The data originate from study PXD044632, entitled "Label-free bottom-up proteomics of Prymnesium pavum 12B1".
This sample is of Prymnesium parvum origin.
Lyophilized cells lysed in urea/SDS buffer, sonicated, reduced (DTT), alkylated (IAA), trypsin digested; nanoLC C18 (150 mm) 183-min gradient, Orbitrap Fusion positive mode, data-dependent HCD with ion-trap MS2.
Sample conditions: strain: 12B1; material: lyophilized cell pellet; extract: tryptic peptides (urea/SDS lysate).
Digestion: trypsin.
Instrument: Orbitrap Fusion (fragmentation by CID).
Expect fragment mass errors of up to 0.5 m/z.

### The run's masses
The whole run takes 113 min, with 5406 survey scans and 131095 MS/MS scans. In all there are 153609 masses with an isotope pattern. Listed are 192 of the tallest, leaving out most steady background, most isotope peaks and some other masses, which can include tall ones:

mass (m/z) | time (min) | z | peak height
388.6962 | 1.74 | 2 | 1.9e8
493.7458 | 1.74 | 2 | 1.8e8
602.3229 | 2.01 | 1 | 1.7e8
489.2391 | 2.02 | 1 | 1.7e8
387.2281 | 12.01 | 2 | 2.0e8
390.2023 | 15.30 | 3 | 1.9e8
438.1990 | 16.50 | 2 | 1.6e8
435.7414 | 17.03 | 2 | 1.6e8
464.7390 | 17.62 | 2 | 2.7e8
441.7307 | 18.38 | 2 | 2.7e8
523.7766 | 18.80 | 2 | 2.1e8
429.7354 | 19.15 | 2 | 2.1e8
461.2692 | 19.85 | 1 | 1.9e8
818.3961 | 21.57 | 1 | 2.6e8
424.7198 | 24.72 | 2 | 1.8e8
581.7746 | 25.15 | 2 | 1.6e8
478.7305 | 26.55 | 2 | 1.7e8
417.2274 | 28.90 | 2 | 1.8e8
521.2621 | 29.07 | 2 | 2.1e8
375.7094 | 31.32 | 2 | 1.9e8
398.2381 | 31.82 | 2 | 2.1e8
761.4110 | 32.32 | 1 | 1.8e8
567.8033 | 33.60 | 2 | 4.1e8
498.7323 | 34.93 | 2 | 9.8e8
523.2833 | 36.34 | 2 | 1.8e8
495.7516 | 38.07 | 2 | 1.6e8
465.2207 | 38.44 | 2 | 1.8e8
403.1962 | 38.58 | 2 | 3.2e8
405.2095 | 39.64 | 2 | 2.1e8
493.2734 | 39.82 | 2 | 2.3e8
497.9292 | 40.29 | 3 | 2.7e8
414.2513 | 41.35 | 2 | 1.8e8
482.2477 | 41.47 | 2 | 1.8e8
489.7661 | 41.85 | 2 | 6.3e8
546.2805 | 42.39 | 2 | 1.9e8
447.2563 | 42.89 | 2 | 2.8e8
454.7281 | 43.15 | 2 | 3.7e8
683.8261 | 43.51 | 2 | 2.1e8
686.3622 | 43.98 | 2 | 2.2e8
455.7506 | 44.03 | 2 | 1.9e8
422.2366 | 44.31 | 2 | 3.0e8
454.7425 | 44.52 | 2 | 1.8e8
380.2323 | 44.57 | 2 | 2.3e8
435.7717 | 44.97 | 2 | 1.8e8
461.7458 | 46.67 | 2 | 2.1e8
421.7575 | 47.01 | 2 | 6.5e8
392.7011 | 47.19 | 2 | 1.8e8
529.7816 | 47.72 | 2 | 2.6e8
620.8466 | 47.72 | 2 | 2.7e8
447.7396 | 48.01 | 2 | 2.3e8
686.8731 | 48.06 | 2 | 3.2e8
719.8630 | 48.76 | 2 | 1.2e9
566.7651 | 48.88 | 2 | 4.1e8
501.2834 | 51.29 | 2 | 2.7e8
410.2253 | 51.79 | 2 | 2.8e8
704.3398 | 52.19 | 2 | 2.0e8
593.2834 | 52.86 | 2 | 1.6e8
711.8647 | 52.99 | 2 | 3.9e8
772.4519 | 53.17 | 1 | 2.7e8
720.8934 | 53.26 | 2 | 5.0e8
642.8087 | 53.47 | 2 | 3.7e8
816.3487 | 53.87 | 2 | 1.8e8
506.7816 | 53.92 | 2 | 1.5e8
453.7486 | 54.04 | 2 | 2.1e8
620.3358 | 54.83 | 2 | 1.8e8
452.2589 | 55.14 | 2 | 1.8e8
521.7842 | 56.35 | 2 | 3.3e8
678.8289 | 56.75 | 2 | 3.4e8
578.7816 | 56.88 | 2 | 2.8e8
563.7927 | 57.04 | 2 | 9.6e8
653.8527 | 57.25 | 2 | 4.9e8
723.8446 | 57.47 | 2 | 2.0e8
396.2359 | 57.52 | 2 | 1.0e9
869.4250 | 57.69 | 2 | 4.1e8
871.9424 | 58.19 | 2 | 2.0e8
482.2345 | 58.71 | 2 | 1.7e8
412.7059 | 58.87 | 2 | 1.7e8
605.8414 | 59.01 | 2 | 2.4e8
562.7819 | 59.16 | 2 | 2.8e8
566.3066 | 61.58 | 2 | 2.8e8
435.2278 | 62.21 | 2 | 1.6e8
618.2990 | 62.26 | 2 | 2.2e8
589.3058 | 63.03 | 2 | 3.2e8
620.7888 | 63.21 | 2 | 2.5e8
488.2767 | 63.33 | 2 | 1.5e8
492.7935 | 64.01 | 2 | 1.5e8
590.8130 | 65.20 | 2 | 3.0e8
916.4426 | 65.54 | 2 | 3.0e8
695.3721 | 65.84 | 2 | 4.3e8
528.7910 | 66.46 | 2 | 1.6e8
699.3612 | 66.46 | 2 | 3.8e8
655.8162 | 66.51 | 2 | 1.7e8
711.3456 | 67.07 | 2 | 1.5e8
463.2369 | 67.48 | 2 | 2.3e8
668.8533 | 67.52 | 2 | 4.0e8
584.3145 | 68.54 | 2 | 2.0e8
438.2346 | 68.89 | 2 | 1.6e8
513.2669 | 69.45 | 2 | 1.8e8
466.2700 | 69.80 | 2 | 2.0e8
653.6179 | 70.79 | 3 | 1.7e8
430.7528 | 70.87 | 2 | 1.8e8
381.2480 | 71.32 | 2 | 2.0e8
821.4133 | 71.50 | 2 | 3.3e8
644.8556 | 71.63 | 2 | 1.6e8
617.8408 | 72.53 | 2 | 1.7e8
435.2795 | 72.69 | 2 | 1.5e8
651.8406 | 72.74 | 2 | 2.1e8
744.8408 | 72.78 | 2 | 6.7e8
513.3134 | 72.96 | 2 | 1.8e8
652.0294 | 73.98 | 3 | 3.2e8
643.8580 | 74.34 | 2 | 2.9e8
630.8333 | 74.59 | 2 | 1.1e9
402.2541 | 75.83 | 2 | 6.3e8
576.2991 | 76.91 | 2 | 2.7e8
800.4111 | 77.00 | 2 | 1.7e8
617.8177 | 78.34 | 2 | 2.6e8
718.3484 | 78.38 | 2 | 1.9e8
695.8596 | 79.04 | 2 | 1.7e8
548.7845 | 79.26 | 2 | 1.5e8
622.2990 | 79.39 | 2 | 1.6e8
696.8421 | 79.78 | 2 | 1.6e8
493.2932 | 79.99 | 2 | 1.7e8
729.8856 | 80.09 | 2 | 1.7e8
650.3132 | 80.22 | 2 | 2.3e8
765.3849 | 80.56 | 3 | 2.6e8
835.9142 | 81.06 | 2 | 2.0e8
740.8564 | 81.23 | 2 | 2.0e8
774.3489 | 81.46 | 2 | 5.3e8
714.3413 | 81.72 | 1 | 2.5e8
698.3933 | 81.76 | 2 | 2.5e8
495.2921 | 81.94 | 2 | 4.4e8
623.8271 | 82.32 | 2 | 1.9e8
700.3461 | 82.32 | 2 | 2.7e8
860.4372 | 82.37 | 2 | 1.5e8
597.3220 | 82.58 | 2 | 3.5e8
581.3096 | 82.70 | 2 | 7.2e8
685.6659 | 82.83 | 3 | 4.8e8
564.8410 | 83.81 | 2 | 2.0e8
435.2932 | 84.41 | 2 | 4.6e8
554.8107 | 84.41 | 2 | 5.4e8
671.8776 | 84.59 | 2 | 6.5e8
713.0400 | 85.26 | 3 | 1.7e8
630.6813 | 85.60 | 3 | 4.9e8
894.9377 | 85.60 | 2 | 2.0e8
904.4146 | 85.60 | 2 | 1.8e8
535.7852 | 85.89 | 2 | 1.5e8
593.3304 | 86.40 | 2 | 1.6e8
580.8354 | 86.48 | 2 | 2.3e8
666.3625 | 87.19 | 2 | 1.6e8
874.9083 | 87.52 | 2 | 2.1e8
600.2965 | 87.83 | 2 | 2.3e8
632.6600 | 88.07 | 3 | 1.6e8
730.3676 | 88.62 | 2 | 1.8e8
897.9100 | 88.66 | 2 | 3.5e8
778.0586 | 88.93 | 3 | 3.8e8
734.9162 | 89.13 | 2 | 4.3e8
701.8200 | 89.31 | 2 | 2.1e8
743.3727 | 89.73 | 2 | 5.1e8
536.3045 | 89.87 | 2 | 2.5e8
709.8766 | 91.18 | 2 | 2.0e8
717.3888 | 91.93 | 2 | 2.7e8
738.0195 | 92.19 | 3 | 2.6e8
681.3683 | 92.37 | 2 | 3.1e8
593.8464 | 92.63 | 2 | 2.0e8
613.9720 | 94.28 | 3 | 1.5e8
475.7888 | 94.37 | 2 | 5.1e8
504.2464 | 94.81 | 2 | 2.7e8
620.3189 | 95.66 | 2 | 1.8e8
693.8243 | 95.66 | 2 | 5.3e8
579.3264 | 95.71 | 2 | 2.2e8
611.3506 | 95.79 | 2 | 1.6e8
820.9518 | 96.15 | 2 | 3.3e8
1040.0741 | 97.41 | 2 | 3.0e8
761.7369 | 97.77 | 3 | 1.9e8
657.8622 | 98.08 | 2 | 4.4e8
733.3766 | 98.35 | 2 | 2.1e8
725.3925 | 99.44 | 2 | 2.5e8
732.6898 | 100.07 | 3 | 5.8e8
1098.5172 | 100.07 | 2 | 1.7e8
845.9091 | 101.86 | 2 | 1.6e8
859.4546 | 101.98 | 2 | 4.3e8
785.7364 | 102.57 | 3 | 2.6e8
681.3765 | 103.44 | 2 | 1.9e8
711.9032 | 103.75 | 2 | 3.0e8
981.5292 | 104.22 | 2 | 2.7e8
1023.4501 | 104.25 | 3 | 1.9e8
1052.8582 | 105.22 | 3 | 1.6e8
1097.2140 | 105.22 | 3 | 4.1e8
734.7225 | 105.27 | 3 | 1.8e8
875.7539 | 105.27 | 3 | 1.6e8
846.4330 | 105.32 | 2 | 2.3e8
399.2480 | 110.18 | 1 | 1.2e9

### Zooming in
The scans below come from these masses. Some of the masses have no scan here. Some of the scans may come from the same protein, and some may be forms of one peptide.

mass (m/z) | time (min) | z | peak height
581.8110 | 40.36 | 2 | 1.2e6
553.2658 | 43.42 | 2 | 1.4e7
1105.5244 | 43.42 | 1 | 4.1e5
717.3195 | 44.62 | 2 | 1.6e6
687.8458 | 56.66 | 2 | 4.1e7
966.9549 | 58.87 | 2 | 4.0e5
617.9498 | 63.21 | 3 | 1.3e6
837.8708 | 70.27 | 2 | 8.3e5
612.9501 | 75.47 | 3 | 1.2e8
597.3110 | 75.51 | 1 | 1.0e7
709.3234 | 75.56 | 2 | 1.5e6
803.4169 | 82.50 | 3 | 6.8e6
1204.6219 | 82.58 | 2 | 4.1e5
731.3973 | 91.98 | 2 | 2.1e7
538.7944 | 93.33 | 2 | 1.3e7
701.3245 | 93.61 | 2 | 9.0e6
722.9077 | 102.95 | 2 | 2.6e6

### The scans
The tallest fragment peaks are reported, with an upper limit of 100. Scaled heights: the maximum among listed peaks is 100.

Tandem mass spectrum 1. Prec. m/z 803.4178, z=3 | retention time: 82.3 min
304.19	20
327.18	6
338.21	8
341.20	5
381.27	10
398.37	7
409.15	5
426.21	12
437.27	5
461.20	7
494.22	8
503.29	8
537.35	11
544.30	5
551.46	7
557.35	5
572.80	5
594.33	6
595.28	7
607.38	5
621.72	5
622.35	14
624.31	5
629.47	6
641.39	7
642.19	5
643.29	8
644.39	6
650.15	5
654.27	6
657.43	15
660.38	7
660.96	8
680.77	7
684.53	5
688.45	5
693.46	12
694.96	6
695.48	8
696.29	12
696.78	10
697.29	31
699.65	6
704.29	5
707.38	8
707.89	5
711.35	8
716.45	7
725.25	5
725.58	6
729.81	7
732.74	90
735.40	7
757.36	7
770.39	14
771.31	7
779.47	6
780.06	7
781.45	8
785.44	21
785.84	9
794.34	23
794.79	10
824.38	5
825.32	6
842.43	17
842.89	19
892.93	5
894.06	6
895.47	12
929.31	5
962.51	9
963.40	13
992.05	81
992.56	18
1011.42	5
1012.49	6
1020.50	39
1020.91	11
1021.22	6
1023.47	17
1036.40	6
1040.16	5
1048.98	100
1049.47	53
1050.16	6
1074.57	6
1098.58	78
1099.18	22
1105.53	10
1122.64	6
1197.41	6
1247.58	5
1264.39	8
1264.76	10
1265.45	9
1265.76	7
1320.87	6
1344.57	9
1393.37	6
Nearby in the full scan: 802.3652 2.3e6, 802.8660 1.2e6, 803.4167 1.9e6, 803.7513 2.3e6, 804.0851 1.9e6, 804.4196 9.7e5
Marked peaks:
y2 +YR	338.21
y3 +V	437.27
y5 +AN	622.35
y6 +L	735.40
y7 +C[+57.0215]	895.47
y8 +Q	1023.47
y9 +V	1122.64
y11 +AA	1264.76
y13^2+ +GH	729.81
y15^2+ +PQ	842.89
y16^2+ +T	892.93
y18^2+ +PT	992.05
y19^2+ +G	1020.50
y20^2+ +G	1048.98
y21^2+ +V	1098.58
y21^3+	732.74
y22^3+ +L	770.39
b5	426.21
b12^2+	572.80
b15^2+ +AAV	693.46
b16^2+ +Q	757.36
b18^2+ +C[+57.0215]L	894.06
y9-17	1105.53
b8-18	707.38
y14^2+ or a9	794.34
Likeliest peptide: VLVGGPTTPQGHAAVQC[+57.0215]LANVYR
How sure: very strong, 99%
Other contenders: nothing close
From: UDP-glucose 6-dehydrogenase (AB1Y20_001704, A0AB34K8I3)

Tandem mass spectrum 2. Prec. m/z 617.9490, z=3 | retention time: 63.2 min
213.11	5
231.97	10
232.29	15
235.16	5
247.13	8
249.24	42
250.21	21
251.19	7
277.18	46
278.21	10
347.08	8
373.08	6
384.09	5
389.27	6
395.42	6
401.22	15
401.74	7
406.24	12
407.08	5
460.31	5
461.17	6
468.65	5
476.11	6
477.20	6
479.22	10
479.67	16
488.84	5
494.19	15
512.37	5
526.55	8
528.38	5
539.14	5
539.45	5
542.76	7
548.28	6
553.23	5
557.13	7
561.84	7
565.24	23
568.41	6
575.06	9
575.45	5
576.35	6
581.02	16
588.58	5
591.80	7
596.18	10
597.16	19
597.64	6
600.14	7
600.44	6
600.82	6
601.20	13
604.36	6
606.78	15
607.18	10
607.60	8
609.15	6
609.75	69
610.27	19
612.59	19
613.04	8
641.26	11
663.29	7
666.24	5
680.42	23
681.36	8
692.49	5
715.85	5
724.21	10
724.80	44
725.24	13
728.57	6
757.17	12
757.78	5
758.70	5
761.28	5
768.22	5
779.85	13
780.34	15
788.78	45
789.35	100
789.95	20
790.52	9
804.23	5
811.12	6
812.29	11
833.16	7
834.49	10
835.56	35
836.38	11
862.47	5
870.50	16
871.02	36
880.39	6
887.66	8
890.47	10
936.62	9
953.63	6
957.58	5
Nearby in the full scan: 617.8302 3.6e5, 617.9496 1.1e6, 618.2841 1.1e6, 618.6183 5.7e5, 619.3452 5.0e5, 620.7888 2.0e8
Marked peaks:
y2 +GR	232.29
y3 +D	347.08
y4 +F	494.19
y5 +M[+15.9949]	641.26
y10^2+	607.18
y12^2+ +SM[+15.9949]	724.21
y13^2+ +E	788.78
b2 +IY	277.18
b3 +E	406.24
a2	249.24
Likeliest peptide: IYESM[+15.9949]QKPAFM[+15.9949]FDGR
How sure: very strong, 99%
Other contenders: nothing close
From: UDP-glucose 6-dehydrogenase (AB1Y20_001704, A0AB34K8I3)

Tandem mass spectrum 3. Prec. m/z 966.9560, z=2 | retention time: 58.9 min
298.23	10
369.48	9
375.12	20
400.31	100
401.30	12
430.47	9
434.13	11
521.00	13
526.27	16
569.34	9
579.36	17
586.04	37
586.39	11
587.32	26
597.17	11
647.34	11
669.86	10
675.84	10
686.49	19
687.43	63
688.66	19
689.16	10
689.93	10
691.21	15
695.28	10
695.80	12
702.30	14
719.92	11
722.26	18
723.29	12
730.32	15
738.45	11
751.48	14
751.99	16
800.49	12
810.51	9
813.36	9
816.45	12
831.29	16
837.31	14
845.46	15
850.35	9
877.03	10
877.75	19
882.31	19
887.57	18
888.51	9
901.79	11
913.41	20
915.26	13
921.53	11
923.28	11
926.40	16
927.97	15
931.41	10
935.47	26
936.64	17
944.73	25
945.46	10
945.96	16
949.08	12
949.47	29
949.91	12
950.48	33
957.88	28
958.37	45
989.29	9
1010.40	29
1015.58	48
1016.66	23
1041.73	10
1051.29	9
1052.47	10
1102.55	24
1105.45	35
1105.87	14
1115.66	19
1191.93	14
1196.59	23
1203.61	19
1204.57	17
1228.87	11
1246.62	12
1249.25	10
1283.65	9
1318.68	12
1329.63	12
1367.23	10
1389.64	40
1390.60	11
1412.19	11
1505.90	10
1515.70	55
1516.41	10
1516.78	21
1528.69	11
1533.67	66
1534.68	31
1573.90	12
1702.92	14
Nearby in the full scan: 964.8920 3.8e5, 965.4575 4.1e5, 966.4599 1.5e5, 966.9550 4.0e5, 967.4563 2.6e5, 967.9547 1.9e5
Marked peaks:
y4	400.31
y6 +GE	586.39
y7 +T	687.43
y8 +L	800.49
y9 +S	887.57
y11 +AG	1015.58
y12 +S	1102.55
y13 +T	1203.61
y14 +D	1318.68
y15 +A	1389.64
b7	730.32
b8 +T	831.29
b13	1246.62
b16 +TGE	1533.67
b5-18	526.27
b8-18	813.36
b14-18	1329.63
b16-18	1515.70
a6	587.32
a7	702.30
prec-18^2+	958.37
y4 isotope	401.30
y9 isotope	888.51
y11 isotope	1016.66
y13 isotope	1204.57
y15 isotope	1390.60
b16 isotope	1534.68
Likeliest peptide: LTEAEADTSAGSLTGEPAGR
How sure: very strong, 99%
Other contenders: nothing close
From: Terpene cyclase/mutase family member (AB1Y20_003746, A0AB34J7H5)

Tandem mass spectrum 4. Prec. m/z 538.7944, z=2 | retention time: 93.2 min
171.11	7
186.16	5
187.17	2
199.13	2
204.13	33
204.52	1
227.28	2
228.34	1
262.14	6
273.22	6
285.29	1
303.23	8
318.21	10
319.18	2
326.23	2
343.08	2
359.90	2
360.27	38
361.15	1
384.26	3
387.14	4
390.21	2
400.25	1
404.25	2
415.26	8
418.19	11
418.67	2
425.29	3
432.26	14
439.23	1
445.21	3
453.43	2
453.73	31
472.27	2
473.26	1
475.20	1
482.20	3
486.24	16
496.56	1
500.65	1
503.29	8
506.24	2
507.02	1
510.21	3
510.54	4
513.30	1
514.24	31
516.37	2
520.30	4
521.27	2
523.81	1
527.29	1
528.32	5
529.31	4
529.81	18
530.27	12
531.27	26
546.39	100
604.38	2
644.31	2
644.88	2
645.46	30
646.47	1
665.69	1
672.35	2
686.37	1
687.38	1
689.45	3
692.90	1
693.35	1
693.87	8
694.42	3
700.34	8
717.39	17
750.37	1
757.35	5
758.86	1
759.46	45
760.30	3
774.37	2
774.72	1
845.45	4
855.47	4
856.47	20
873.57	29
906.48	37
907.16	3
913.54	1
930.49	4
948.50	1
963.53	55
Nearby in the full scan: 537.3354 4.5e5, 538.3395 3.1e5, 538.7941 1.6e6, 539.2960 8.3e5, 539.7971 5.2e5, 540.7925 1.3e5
Marked peaks:
y2 +GK	204.13
y3 +V	303.23
y4 +G	360.27
y5 +W	546.39
y6 +V	645.46
y7 +N	759.46
y8 +F	906.48
y8^2+	453.73
y9 +G	963.53
b2 +IG	171.11
b3 +F	318.21
b4 +N	432.26
b5 +V	531.27
b6 +W	717.39
b7 +G	774.37
b8 +V	873.57
b9 +G	930.49
y2-18	186.16
y5-18	528.32
b4-17	415.26
b6-17	700.34
b7-17	757.35
b8-18	855.47
b8-17	856.47
a5	503.29
a6	689.45
a8	845.45
prec-18^2+	529.81
y4 isotope	361.15
y6 isotope	646.47
y7 isotope	760.30
Likeliest peptide: IGFNVWGVGK
How sure: very strong, 99%
Other contenders: nothing close
From: UDP-glucose 6-dehydrogenase (AB1Y20_001704, A0AB34K8I3)

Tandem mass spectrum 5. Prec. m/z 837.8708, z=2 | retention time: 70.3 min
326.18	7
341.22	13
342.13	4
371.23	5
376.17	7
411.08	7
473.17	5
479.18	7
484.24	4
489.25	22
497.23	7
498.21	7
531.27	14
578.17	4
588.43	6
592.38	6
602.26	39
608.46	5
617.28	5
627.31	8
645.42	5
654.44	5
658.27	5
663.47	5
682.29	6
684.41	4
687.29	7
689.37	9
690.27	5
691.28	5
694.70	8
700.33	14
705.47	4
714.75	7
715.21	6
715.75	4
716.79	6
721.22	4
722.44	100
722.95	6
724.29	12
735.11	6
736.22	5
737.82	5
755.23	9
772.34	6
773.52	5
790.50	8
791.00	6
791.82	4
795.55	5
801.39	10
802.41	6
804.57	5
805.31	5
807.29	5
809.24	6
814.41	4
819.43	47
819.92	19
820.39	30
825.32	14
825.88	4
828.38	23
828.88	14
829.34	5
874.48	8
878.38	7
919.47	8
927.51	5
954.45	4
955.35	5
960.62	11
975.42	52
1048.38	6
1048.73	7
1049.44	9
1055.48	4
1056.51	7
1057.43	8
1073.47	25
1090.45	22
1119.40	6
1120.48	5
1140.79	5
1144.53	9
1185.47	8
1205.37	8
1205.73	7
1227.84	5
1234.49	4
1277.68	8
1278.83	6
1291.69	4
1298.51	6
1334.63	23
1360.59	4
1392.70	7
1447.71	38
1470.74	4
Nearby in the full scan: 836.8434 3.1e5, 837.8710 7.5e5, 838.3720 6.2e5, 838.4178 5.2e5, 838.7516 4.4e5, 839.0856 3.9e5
Marked peaks:
y4	371.23
y5 +C[+57.0215]	531.27
y6 +A	602.26
y8 +YI	878.38
y9 +P	975.42
y10 +D	1090.45
y12 +ED	1334.63
y13 +I	1447.71
y13^2+	724.29
b3 +VQI	341.22
b6 +EDD	700.33
b8 +PY	960.62
b9 +I	1073.47
b10 +A	1144.53
b6-18	682.29
b9-18	1055.48
b9-17	1056.51
prec-18^2+	828.88
Likeliest peptide: VQIEDDPYIAC[+57.0215]SGAH
How sure: very strong, 99%
Other contenders: nothing close
From: UDP-glucose 6-dehydrogenase (AB1Y20_001704, A0AB34K8I3)

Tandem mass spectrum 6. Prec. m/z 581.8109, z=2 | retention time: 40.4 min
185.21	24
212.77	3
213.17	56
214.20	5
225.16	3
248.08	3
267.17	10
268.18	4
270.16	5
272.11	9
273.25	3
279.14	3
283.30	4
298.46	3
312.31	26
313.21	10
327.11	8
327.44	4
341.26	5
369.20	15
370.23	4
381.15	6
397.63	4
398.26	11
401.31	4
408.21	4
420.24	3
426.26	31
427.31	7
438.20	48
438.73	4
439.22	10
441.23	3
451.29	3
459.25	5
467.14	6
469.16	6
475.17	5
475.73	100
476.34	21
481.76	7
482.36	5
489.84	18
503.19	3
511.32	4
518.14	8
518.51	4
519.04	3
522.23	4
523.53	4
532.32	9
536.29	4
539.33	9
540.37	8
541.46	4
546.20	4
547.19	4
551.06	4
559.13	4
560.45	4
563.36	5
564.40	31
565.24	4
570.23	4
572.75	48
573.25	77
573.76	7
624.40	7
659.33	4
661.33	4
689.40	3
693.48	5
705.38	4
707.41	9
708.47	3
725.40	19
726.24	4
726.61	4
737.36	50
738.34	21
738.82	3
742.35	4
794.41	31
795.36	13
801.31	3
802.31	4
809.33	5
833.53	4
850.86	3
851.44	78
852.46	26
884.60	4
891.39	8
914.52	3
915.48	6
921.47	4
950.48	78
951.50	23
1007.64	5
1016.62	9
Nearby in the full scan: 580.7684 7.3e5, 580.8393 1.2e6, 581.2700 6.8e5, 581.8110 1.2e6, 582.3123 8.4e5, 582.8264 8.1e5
Marked peaks:
y4	438.20
y5 +T	539.33
y7 +PT	737.36
y8 +G	794.41
y9 +G	851.44
y10 +V	950.48
y10^2+	475.73
y11^2+ +L	532.32
b3 +VLV	312.31
b5 +GG	426.26
b7 +PT	624.40
b8 +T	725.40
b11 +PQG	1007.64
y4-18	420.24
y5-17	522.23
b5-18	408.21
b8-18	707.41
a2	185.21
a5	398.26
b2 or y2	213.17
b4 or y7^2+	369.20
prec-18^2+	573.25
b5 isotope	427.31
b8-18 isotope	708.47
b8 isotope	726.24
y7 isotope	738.34
y8 isotope	795.36
y9 isotope	852.46
y10 isotope	951.50
Likeliest peptide: VLVGGPTTPQGH
How sure: very strong, 99%
Other contenders: nothing close
From: UDP-glucose 6-dehydrogenase (AB1Y20_001704, A0AB34K8I3)

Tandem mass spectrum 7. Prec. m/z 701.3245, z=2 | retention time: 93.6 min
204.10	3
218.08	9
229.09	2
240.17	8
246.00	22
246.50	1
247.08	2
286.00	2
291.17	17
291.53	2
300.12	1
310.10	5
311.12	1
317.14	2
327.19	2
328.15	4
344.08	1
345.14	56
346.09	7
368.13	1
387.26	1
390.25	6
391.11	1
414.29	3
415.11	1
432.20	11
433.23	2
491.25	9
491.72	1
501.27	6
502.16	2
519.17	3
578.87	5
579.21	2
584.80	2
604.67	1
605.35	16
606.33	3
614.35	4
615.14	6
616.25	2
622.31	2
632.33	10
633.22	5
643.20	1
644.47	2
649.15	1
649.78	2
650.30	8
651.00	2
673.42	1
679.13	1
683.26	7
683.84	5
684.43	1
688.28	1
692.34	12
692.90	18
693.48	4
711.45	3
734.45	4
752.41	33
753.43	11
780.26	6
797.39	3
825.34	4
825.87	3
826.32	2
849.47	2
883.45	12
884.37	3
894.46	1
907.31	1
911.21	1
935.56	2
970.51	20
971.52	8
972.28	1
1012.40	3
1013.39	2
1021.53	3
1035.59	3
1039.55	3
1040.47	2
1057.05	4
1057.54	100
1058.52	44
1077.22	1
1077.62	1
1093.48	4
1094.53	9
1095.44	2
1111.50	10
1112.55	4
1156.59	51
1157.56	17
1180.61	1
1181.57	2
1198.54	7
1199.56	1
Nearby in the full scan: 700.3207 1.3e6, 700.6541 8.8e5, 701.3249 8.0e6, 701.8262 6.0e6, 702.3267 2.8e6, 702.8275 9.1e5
Marked peaks:
y2 +GK	204.10
y3 +S	291.17
y4 +V	390.25
y6 +NT	605.35
y7 +F	752.41
y8 +M	883.45
y9 +S	970.51
y10 +S	1057.54
y11 +V	1156.59
y11^2+	578.87
y12^2+ +M	644.47
b2 +NM	246.00
b3 +V	345.14
b4 +S	432.20
b5 +S	519.17
b6 +M	650.30
b7 +F	797.39
b9 +NT	1012.40
b10 +V	1111.50
b11 +S	1198.54
y7-18	734.45
y10-18	1039.55
b2-17	229.09
b3-18	327.19
b3-17	328.15
b4-18	414.29
b5-18	501.27
b6-18	632.33
b7-17	780.26
b10-18	1093.48
b10-17	1094.53
a2	218.08
y5 or a5	491.25
prec-18^2+	692.34
y4 isotope	391.11
b4 isotope	433.23
y6 isotope	606.33
y7 isotope	753.43
y8 isotope	884.37
y9 isotope	971.52
b9 isotope	1013.39
y10 isotope	1058.52
b10-17 isotope	1095.44
b10 isotope	1112.55
y11 isotope	1157.56
b11 isotope	1199.56
Likeliest peptide: NMVSSMFNTVSGK
How sure: very strong, 99%
Other contenders: nothing close
From: UDP-glucose 6-dehydrogenase (AB1Y20_001704, A0AB34K8I3)

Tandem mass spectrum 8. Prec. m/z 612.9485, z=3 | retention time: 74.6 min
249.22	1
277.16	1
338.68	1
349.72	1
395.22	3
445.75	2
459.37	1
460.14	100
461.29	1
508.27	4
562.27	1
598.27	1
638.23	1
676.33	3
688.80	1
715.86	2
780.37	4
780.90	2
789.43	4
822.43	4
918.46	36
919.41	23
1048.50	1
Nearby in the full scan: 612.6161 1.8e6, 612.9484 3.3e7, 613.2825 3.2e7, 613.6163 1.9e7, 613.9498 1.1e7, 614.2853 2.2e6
Marked peaks:
y12^2+	715.86
y13^2+ +E	780.37
b2 +IY	277.16
b9	1048.50
b14-18^2+	822.43
Likeliest peptide: IYESMQKPAFM[+15.9949]FDGR via the M+1 peak
How sure: weak, 55%
Other contenders: nothing close
From: UDP-glucose 6-dehydrogenase (AB1Y20_001704, A0AB34K8I3), if the peptide is right

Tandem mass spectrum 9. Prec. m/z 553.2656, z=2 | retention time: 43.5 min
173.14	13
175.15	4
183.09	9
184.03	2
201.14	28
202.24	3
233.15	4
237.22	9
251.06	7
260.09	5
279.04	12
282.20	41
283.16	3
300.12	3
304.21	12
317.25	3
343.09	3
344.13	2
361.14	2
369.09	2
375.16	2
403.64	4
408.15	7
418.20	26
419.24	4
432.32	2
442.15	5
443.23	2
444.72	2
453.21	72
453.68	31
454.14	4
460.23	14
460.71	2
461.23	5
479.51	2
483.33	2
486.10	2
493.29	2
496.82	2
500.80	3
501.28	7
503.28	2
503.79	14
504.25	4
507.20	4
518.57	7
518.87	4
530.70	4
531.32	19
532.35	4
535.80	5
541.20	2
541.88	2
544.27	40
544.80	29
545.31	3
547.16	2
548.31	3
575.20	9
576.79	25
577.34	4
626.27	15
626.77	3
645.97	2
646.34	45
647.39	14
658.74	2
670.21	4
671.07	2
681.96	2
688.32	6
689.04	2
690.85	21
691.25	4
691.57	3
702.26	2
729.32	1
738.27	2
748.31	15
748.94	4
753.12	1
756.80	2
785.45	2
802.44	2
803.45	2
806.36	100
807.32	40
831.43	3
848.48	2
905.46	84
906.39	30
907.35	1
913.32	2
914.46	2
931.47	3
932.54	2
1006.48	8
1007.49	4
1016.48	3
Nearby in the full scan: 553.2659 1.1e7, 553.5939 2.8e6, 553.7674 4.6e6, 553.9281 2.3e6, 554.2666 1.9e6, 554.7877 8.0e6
Marked peaks:
y1 +R	175.15
y2 +E	304.21
y3 +N	418.20
y4 +L	531.32
y5 +D	646.34
y6 +C[+57.0215]	806.36
y7 +V	905.46
y7^2+	453.21
y8 +T	1006.48
y8^2+	503.79
b2 +VT	201.14
b3 +V	300.12
b4 +C[+57.0215]	460.23
b5 +D	575.20
b6 +L	688.32
b7 +N	802.44
b8 +E	931.47
b2-18	183.09
b3-18	282.20
b4-18	442.15
a2	173.14
prec-18^2+	544.27
y3 isotope	419.24
y4 isotope	532.35
y5 isotope	647.39
y6 isotope	807.32
y7 isotope	906.39
b8 isotope	932.54
y8 isotope	1007.49
Likeliest peptide: VTVC[+57.0215]DLNER
How sure: very strong, 99%
Other contenders: nothing close
From: UDP-glucose 6-dehydrogenase (AB1Y20_001704, A0AB34K8I3)

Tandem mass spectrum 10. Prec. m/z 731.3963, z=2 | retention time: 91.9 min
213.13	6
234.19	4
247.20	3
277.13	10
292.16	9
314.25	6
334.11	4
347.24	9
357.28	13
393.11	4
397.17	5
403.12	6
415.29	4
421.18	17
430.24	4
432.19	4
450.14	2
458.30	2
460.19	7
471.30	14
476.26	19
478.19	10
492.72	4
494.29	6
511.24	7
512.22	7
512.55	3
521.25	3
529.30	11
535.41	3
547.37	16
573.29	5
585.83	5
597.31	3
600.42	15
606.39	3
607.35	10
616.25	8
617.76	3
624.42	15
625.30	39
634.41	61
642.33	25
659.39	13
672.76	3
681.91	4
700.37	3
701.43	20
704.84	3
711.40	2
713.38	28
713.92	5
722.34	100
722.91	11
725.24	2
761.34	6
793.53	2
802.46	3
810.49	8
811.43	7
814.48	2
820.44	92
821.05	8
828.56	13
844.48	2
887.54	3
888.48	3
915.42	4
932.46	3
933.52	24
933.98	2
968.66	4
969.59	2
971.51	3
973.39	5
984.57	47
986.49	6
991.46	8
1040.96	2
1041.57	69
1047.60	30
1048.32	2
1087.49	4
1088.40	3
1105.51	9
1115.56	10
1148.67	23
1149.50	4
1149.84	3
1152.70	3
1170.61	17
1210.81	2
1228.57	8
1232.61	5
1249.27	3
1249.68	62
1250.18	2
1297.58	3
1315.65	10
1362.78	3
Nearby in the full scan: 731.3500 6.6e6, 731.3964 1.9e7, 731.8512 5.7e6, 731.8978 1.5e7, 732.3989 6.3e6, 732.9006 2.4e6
Marked peaks:
y2 +SK	234.19
y3 +L	347.24
y4 +E	476.26
y5 +A	547.37
y6 +S	634.41
y7 +W	820.44
y8 +L	933.52
y9 +N	1047.60
y10 +T	1148.67
y11 +T	1249.68
y11^2+	625.30
y12 +L	1362.78
y12^2+	681.91
b2 +VL	213.13
b3 +T	314.25
b4 +T	415.29
b5 +N	529.30
b6 +L	642.33
b7 +W	828.56
b9 +SA	986.49
b10 +E	1115.56
b11 +L	1228.57
b12 +S	1315.65
y7-18	802.46
y11-17	1232.61
b5-18	511.24
b5-17	512.22
b6-18	624.42
b7-18	810.49
a8	887.54
prec-18^2+	722.34
y10 isotope	1149.50
Likeliest peptide: VLTTNLWSAELSK
How sure: very strong, 99%
Other contenders: nothing close
From: UDP-glucose 6-dehydrogenase (AB1Y20_001704, A0AB34K8I3)

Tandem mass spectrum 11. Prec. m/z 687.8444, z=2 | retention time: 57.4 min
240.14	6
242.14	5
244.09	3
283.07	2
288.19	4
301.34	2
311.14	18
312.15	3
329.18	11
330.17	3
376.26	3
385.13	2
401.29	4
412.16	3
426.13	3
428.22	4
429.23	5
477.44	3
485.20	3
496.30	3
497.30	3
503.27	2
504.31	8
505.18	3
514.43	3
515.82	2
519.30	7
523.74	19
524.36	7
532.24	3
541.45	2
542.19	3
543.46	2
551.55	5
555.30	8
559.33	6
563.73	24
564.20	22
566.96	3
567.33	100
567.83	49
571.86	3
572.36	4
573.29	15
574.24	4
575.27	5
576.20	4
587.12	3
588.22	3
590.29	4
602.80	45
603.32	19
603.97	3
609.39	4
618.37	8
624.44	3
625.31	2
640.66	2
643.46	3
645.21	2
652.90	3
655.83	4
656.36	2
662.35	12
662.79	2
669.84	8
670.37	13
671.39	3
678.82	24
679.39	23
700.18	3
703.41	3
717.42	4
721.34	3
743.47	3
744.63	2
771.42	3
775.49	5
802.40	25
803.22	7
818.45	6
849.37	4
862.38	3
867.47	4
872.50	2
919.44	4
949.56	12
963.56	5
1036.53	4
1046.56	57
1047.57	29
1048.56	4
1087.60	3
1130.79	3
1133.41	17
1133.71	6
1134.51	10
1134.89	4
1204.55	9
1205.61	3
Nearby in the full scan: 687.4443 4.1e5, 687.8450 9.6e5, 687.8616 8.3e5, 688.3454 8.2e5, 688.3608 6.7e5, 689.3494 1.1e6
Marked peaks:
y2 +PK	244.09
y5 +TSS	519.30
y6 +A	590.29
y8 +PD	802.40
y9 +F	949.56
y10 +S	1036.53
y11 +P	1133.41
y11^2+	567.33
y12 +A	1204.55
y12^2+	602.80
b3 +AVA	242.14
b6 +PSF	573.29
b7 +P	670.37
b6-18	555.30
a4	311.14
prec-18^2+	678.82
b6 isotope	574.24
b7 isotope	671.39
y8 isotope	803.22
y12 isotope	1205.61
Likeliest peptide: AVAPSFPDATSSPK
How sure: moderate, 80%
Other contenders: AVASPFPDATSSPK (very weak, 15%)
The order of two neighbouring residues is in doubt.
From: Uncharacterized protein (AB1Y20_022357, A0AB34JIK8), if the peptide is right

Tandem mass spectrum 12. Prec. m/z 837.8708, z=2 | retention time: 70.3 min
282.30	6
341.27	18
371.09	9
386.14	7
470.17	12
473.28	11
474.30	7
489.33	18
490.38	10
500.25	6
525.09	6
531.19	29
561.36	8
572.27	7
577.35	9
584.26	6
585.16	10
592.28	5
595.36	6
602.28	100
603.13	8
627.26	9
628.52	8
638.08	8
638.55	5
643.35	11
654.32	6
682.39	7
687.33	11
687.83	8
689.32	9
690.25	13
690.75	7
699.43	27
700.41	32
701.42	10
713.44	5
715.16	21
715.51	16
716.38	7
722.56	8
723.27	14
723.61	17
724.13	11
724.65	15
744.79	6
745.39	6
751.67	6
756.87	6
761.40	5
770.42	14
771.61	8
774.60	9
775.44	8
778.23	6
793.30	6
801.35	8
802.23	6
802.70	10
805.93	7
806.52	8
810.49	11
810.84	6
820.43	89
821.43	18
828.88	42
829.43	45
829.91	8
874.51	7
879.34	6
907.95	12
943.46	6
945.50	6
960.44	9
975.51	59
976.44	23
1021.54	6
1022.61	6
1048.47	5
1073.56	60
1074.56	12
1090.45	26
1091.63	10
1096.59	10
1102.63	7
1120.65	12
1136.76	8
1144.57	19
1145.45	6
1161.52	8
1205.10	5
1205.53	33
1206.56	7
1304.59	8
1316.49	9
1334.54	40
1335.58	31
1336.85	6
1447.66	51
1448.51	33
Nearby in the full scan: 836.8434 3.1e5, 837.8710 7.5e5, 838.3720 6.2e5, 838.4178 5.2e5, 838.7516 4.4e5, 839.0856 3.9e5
Same precursor as scan 5 and at about the same time. Recurring here: scan 5's b10, y4, y5, y6, y9, y10, y12 and y13.
Marked peaks:
y4	371.09
y5 +C[+57.0215]	531.19
y6 +A	602.28
y9 +PYI	975.51
y10 +D	1090.45
y11 +D	1205.53
y12 +E	1334.54
y13 +I	1447.66
b3 +VQI	341.27
b4 +E	470.17
b6 +DD	700.41
b8 +PY	960.44
b9 +I	1073.56
b10 +A	1144.57
b11 +C[+57.0215]	1304.59
y6-18	584.26
b6-18	682.39
b8-17	943.46
y13-18^2+ or y7	715.51
prec-18^2+	828.88
y6 isotope	603.13
b6 isotope	701.42
y9 isotope	976.44
b9 isotope	1074.56
y10 isotope	1091.63
b10 isotope	1145.45
y11 isotope	1206.56
y12 isotope	1335.58
y13 isotope	1448.51
Likeliest peptide: VQIEDDPYIAC[+57.0215]SGAH
How sure: very strong, 99%
Other contenders: nothing close
From: UDP-glucose 6-dehydrogenase (AB1Y20_001704, A0AB34K8I3)

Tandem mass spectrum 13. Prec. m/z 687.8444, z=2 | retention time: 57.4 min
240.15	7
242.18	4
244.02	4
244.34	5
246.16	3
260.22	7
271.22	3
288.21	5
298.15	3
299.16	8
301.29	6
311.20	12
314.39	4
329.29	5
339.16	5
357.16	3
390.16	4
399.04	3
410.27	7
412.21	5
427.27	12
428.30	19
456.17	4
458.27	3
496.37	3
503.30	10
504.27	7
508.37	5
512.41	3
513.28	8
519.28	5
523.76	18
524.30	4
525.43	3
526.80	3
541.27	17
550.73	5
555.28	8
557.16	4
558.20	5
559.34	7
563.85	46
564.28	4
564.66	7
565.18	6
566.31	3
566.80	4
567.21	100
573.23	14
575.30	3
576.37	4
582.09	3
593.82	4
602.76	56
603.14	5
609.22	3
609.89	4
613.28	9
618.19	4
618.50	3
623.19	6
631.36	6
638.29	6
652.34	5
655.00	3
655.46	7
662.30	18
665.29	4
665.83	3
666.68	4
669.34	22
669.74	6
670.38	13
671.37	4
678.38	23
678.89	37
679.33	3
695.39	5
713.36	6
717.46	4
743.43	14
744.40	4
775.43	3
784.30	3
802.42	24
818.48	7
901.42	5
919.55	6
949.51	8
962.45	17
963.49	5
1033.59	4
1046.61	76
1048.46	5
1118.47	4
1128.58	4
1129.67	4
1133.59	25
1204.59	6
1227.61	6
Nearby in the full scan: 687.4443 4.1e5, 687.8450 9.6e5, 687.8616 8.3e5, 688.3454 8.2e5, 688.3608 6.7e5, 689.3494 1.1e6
Marked peaks:
y5	519.28
y8 +PDA	802.42
y9 +F	949.51
y11 +PS	1133.59
y11^2+	567.21
y12 +A	1204.59
y12^2+	602.76
b3 +AVA	242.18
b4 +P	339.16
b6 +SF	573.23
b7 +P	670.38
b6-18	555.28
a4	311.20
prec-18^2+	678.89
b7 isotope	671.37
Likeliest peptide: AVAPSFPDATSSPK
How sure: moderate, 75%
Other contenders: AVASPFPDATSSPK (very weak, 25%)
The order of two neighbouring residues is in doubt.
From: Uncharacterized protein (AB1Y20_022357, A0AB34JIK8), if the peptide is right

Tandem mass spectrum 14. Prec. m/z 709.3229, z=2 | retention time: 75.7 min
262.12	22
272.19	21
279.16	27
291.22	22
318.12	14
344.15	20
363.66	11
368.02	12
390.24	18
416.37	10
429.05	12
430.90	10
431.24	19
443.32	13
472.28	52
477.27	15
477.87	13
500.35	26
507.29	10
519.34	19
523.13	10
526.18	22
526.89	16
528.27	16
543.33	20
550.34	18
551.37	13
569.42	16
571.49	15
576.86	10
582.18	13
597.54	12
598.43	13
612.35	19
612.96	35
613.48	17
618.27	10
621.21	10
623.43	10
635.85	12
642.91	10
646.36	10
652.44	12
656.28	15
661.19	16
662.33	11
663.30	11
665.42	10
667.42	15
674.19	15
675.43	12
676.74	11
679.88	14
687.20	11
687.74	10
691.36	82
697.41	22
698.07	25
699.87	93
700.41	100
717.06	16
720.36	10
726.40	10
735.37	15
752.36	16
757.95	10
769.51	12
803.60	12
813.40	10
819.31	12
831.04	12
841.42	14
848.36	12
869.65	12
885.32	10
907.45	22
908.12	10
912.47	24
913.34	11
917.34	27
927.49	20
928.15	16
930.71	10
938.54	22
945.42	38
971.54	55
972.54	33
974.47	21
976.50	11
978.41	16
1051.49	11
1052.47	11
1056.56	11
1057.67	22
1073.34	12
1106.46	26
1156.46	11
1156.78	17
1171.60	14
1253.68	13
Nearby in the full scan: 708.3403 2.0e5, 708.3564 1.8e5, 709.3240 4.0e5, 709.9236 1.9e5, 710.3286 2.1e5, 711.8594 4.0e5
Relative to scan 7, the neutral mass is about 16.00 Da heavier. Recurring here: scan 7's y3, y4, y7, y10 and y11. Shifted by that mass: that scan's b2 to 262.12, b7 to 813.40.
Marked peaks:
y3 +SGK	291.22
y4 +V	390.24
y7 +FNT	752.36
y10 +SSM	1057.67
y11 +V	1156.78
b2 +NM[+15.9949]	262.12
b7	813.40
b8 +N	927.49
b3-17	344.15
b4-17	431.24
a5	507.29
prec-18^2+	700.41
Likeliest peptide: NM[+15.9949]VSSMFNTVSGK
How sure: strong, 90%
Other contenders: NMVSSM[+15.9949]FNTVSGK (very weak, 5%)
Same sequence; the site is what is uncertain.
From: UDP-glucose 6-dehydrogenase (AB1Y20_001704, A0AB34K8I3)

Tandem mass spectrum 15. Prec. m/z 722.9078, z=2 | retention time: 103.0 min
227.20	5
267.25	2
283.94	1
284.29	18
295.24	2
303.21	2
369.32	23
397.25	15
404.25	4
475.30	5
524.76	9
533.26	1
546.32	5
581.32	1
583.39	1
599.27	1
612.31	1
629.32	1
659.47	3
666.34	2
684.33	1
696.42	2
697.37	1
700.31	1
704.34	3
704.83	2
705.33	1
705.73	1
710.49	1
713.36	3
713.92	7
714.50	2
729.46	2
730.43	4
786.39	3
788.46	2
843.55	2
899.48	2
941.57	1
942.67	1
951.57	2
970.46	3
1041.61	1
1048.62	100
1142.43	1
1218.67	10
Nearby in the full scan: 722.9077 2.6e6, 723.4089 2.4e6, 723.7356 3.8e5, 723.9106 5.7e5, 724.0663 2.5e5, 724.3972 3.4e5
Marked peaks:
y3 +AGR	303.21
y4 +T	404.25
y5 +A	475.30
y6 +A	546.32
y7 +L	659.47
y10 +PYE	1048.62
y10^2+	524.76
y12 +GL	1218.67
b2 +LL	227.20
b3 +G	284.29
b4 +L	397.25
b7 +PYE	786.39
b9 +LA	970.46
b10 +A	1041.61
a4	369.32
prec-18^2+	713.92
Likeliest peptide: LLGLPYELAATAGR
How sure: very strong, 99%
Other contenders: nothing close
From: Uncharacterized protein (AB1Y20_022357, A0AB34JIK8)

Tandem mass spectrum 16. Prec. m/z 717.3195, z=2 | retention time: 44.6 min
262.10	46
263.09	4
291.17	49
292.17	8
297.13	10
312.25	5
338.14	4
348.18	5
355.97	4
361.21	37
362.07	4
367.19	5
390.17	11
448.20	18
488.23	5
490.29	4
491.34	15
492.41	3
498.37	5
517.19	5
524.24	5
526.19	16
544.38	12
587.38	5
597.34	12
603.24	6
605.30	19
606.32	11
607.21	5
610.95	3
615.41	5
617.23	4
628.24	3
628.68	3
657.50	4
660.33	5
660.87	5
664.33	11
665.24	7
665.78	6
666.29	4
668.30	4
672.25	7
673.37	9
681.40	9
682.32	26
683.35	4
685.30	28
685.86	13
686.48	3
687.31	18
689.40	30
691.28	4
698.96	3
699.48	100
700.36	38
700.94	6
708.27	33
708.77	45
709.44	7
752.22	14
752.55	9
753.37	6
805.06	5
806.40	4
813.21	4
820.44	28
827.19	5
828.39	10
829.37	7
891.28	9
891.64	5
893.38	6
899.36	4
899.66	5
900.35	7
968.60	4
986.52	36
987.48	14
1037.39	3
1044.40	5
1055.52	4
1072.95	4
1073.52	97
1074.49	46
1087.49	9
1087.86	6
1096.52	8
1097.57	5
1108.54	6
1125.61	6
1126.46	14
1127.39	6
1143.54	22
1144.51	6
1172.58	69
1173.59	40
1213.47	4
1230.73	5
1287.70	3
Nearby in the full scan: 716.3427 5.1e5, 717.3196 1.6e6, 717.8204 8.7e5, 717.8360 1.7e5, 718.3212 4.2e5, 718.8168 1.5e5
Compared with scan 14, the neutral mass is about 15.99 Da heavier. Recurring here: scan 14's b2, y3, y4 and y7. Moved by the same mass: that scan's b7 to 829.37, y10 to 1073.52, y11 to 1172.58.
Marked peaks:
y3 +SGK	291.17
y4 +V	390.17
y5 +T	491.34
y6 +N	605.30
y7 +F	752.55
y8 +M[+15.9949]	899.36
y9 +S	986.52
y10 +S	1073.52
y11 +V	1172.58
y12^2+ +M[+15.9949]	660.33
b2 +NM[+15.9949]	262.10
b3 +V	361.21
b4 +S	448.20
b6 +SM[+15.9949]	682.32
b7 +F	829.37
b9 +NT	1044.40
b10 +V	1143.54
b12 +SG	1287.70
y6-18	587.38
y10-18	1055.52
b5-18	517.19
b6-18	664.33
b10-17	1126.46
b11-17	1213.47
prec-18^2+	708.77
b3 isotope	362.07
y5 isotope	492.41
b6 isotope	683.35
y9 isotope	987.48
y10 isotope	1074.49
b10-17 isotope	1127.39
b10 isotope	1144.51
y11 isotope	1173.59
Likeliest peptide: NM[+15.9949]VSSM[+15.9949]FNTVSGK
How sure: very strong, 99%
Other contenders: nothing close
From: UDP-glucose 6-dehydrogenase (AB1Y20_001704, A0AB34K8I3)

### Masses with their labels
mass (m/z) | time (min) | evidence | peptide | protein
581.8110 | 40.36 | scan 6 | VLVGGPTTPQGH | UDP-glucose 6-dehydrogenase (A0AB34K8I3)
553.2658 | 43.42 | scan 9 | VTVC[+57.0215]DLNER | UDP-glucose 6-dehydrogenase (A0AB34K8I3)
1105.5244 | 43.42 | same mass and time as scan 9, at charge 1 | VTVC[+57.0215]DLNER | UDP-glucose 6-dehydrogenase (A0AB34K8I3)
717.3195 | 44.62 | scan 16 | NM[+15.9949]VSSM[+15.9949]FNTVSGK | UDP-glucose 6-dehydrogenase (A0AB34K8I3)
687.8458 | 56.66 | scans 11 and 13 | AVAPSFPDATSSPK (uncertain) | Uncharacterized protein (A0AB34JIK8), if the peptide is right
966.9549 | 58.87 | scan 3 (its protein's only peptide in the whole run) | LTEAEADTSAGSLTGEPAGR | Terpene cyclase/mutase family member (A0AB34J7H5) (rests on one peptide)
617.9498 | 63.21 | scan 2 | IYESM[+15.9949]QKPAFM[+15.9949]FDGR | UDP-glucose 6-dehydrogenase (A0AB34K8I3)
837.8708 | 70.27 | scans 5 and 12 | VQIEDDPYIAC[+57.0215]SGAH | UDP-glucose 6-dehydrogenase (A0AB34K8I3)
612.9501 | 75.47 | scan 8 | IYESMQKPAFM[+15.9949]FDGR via the M+1 peak (uncertain) | UDP-glucose 6-dehydrogenase (A0AB34K8I3), if the peptide is right
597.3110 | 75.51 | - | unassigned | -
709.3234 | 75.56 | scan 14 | NM[+15.9949]VSSMFNTVSGK (site uncertain) | UDP-glucose 6-dehydrogenase (A0AB34K8I3)
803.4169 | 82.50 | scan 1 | VLVGGPTTPQGHAAVQC[+57.0215]LANVYR | UDP-glucose 6-dehydrogenase (A0AB34K8I3)
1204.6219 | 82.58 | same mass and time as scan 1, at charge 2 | VLVGGPTTPQGHAAVQC[+57.0215]LANVYR | UDP-glucose 6-dehydrogenase (A0AB34K8I3)
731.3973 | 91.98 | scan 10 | VLTTNLWSAELSK | UDP-glucose 6-dehydrogenase (A0AB34K8I3)
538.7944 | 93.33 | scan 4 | IGFNVWGVGK | UDP-glucose 6-dehydrogenase (A0AB34K8I3)
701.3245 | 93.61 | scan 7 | NMVSSMFNTVSGK | UDP-glucose 6-dehydrogenase (A0AB34K8I3)
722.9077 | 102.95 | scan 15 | LLGLPYELAATAGR | Uncharacterized protein (A0AB34JIK8)

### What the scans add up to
- Scans 1, 2, 4, 5, 6, 7, 9, 10, 12, 14 and 16: 8 peptides of UDP-glucose 6-dehydrogenase (AB1Y20_001704, A0AB34K8I3). These scans cover residues 36-44, 186-208, 216-228, 325-337, 396-410, 429-443 and 454-463 of its 470 residues. Scan 8 may belong here too.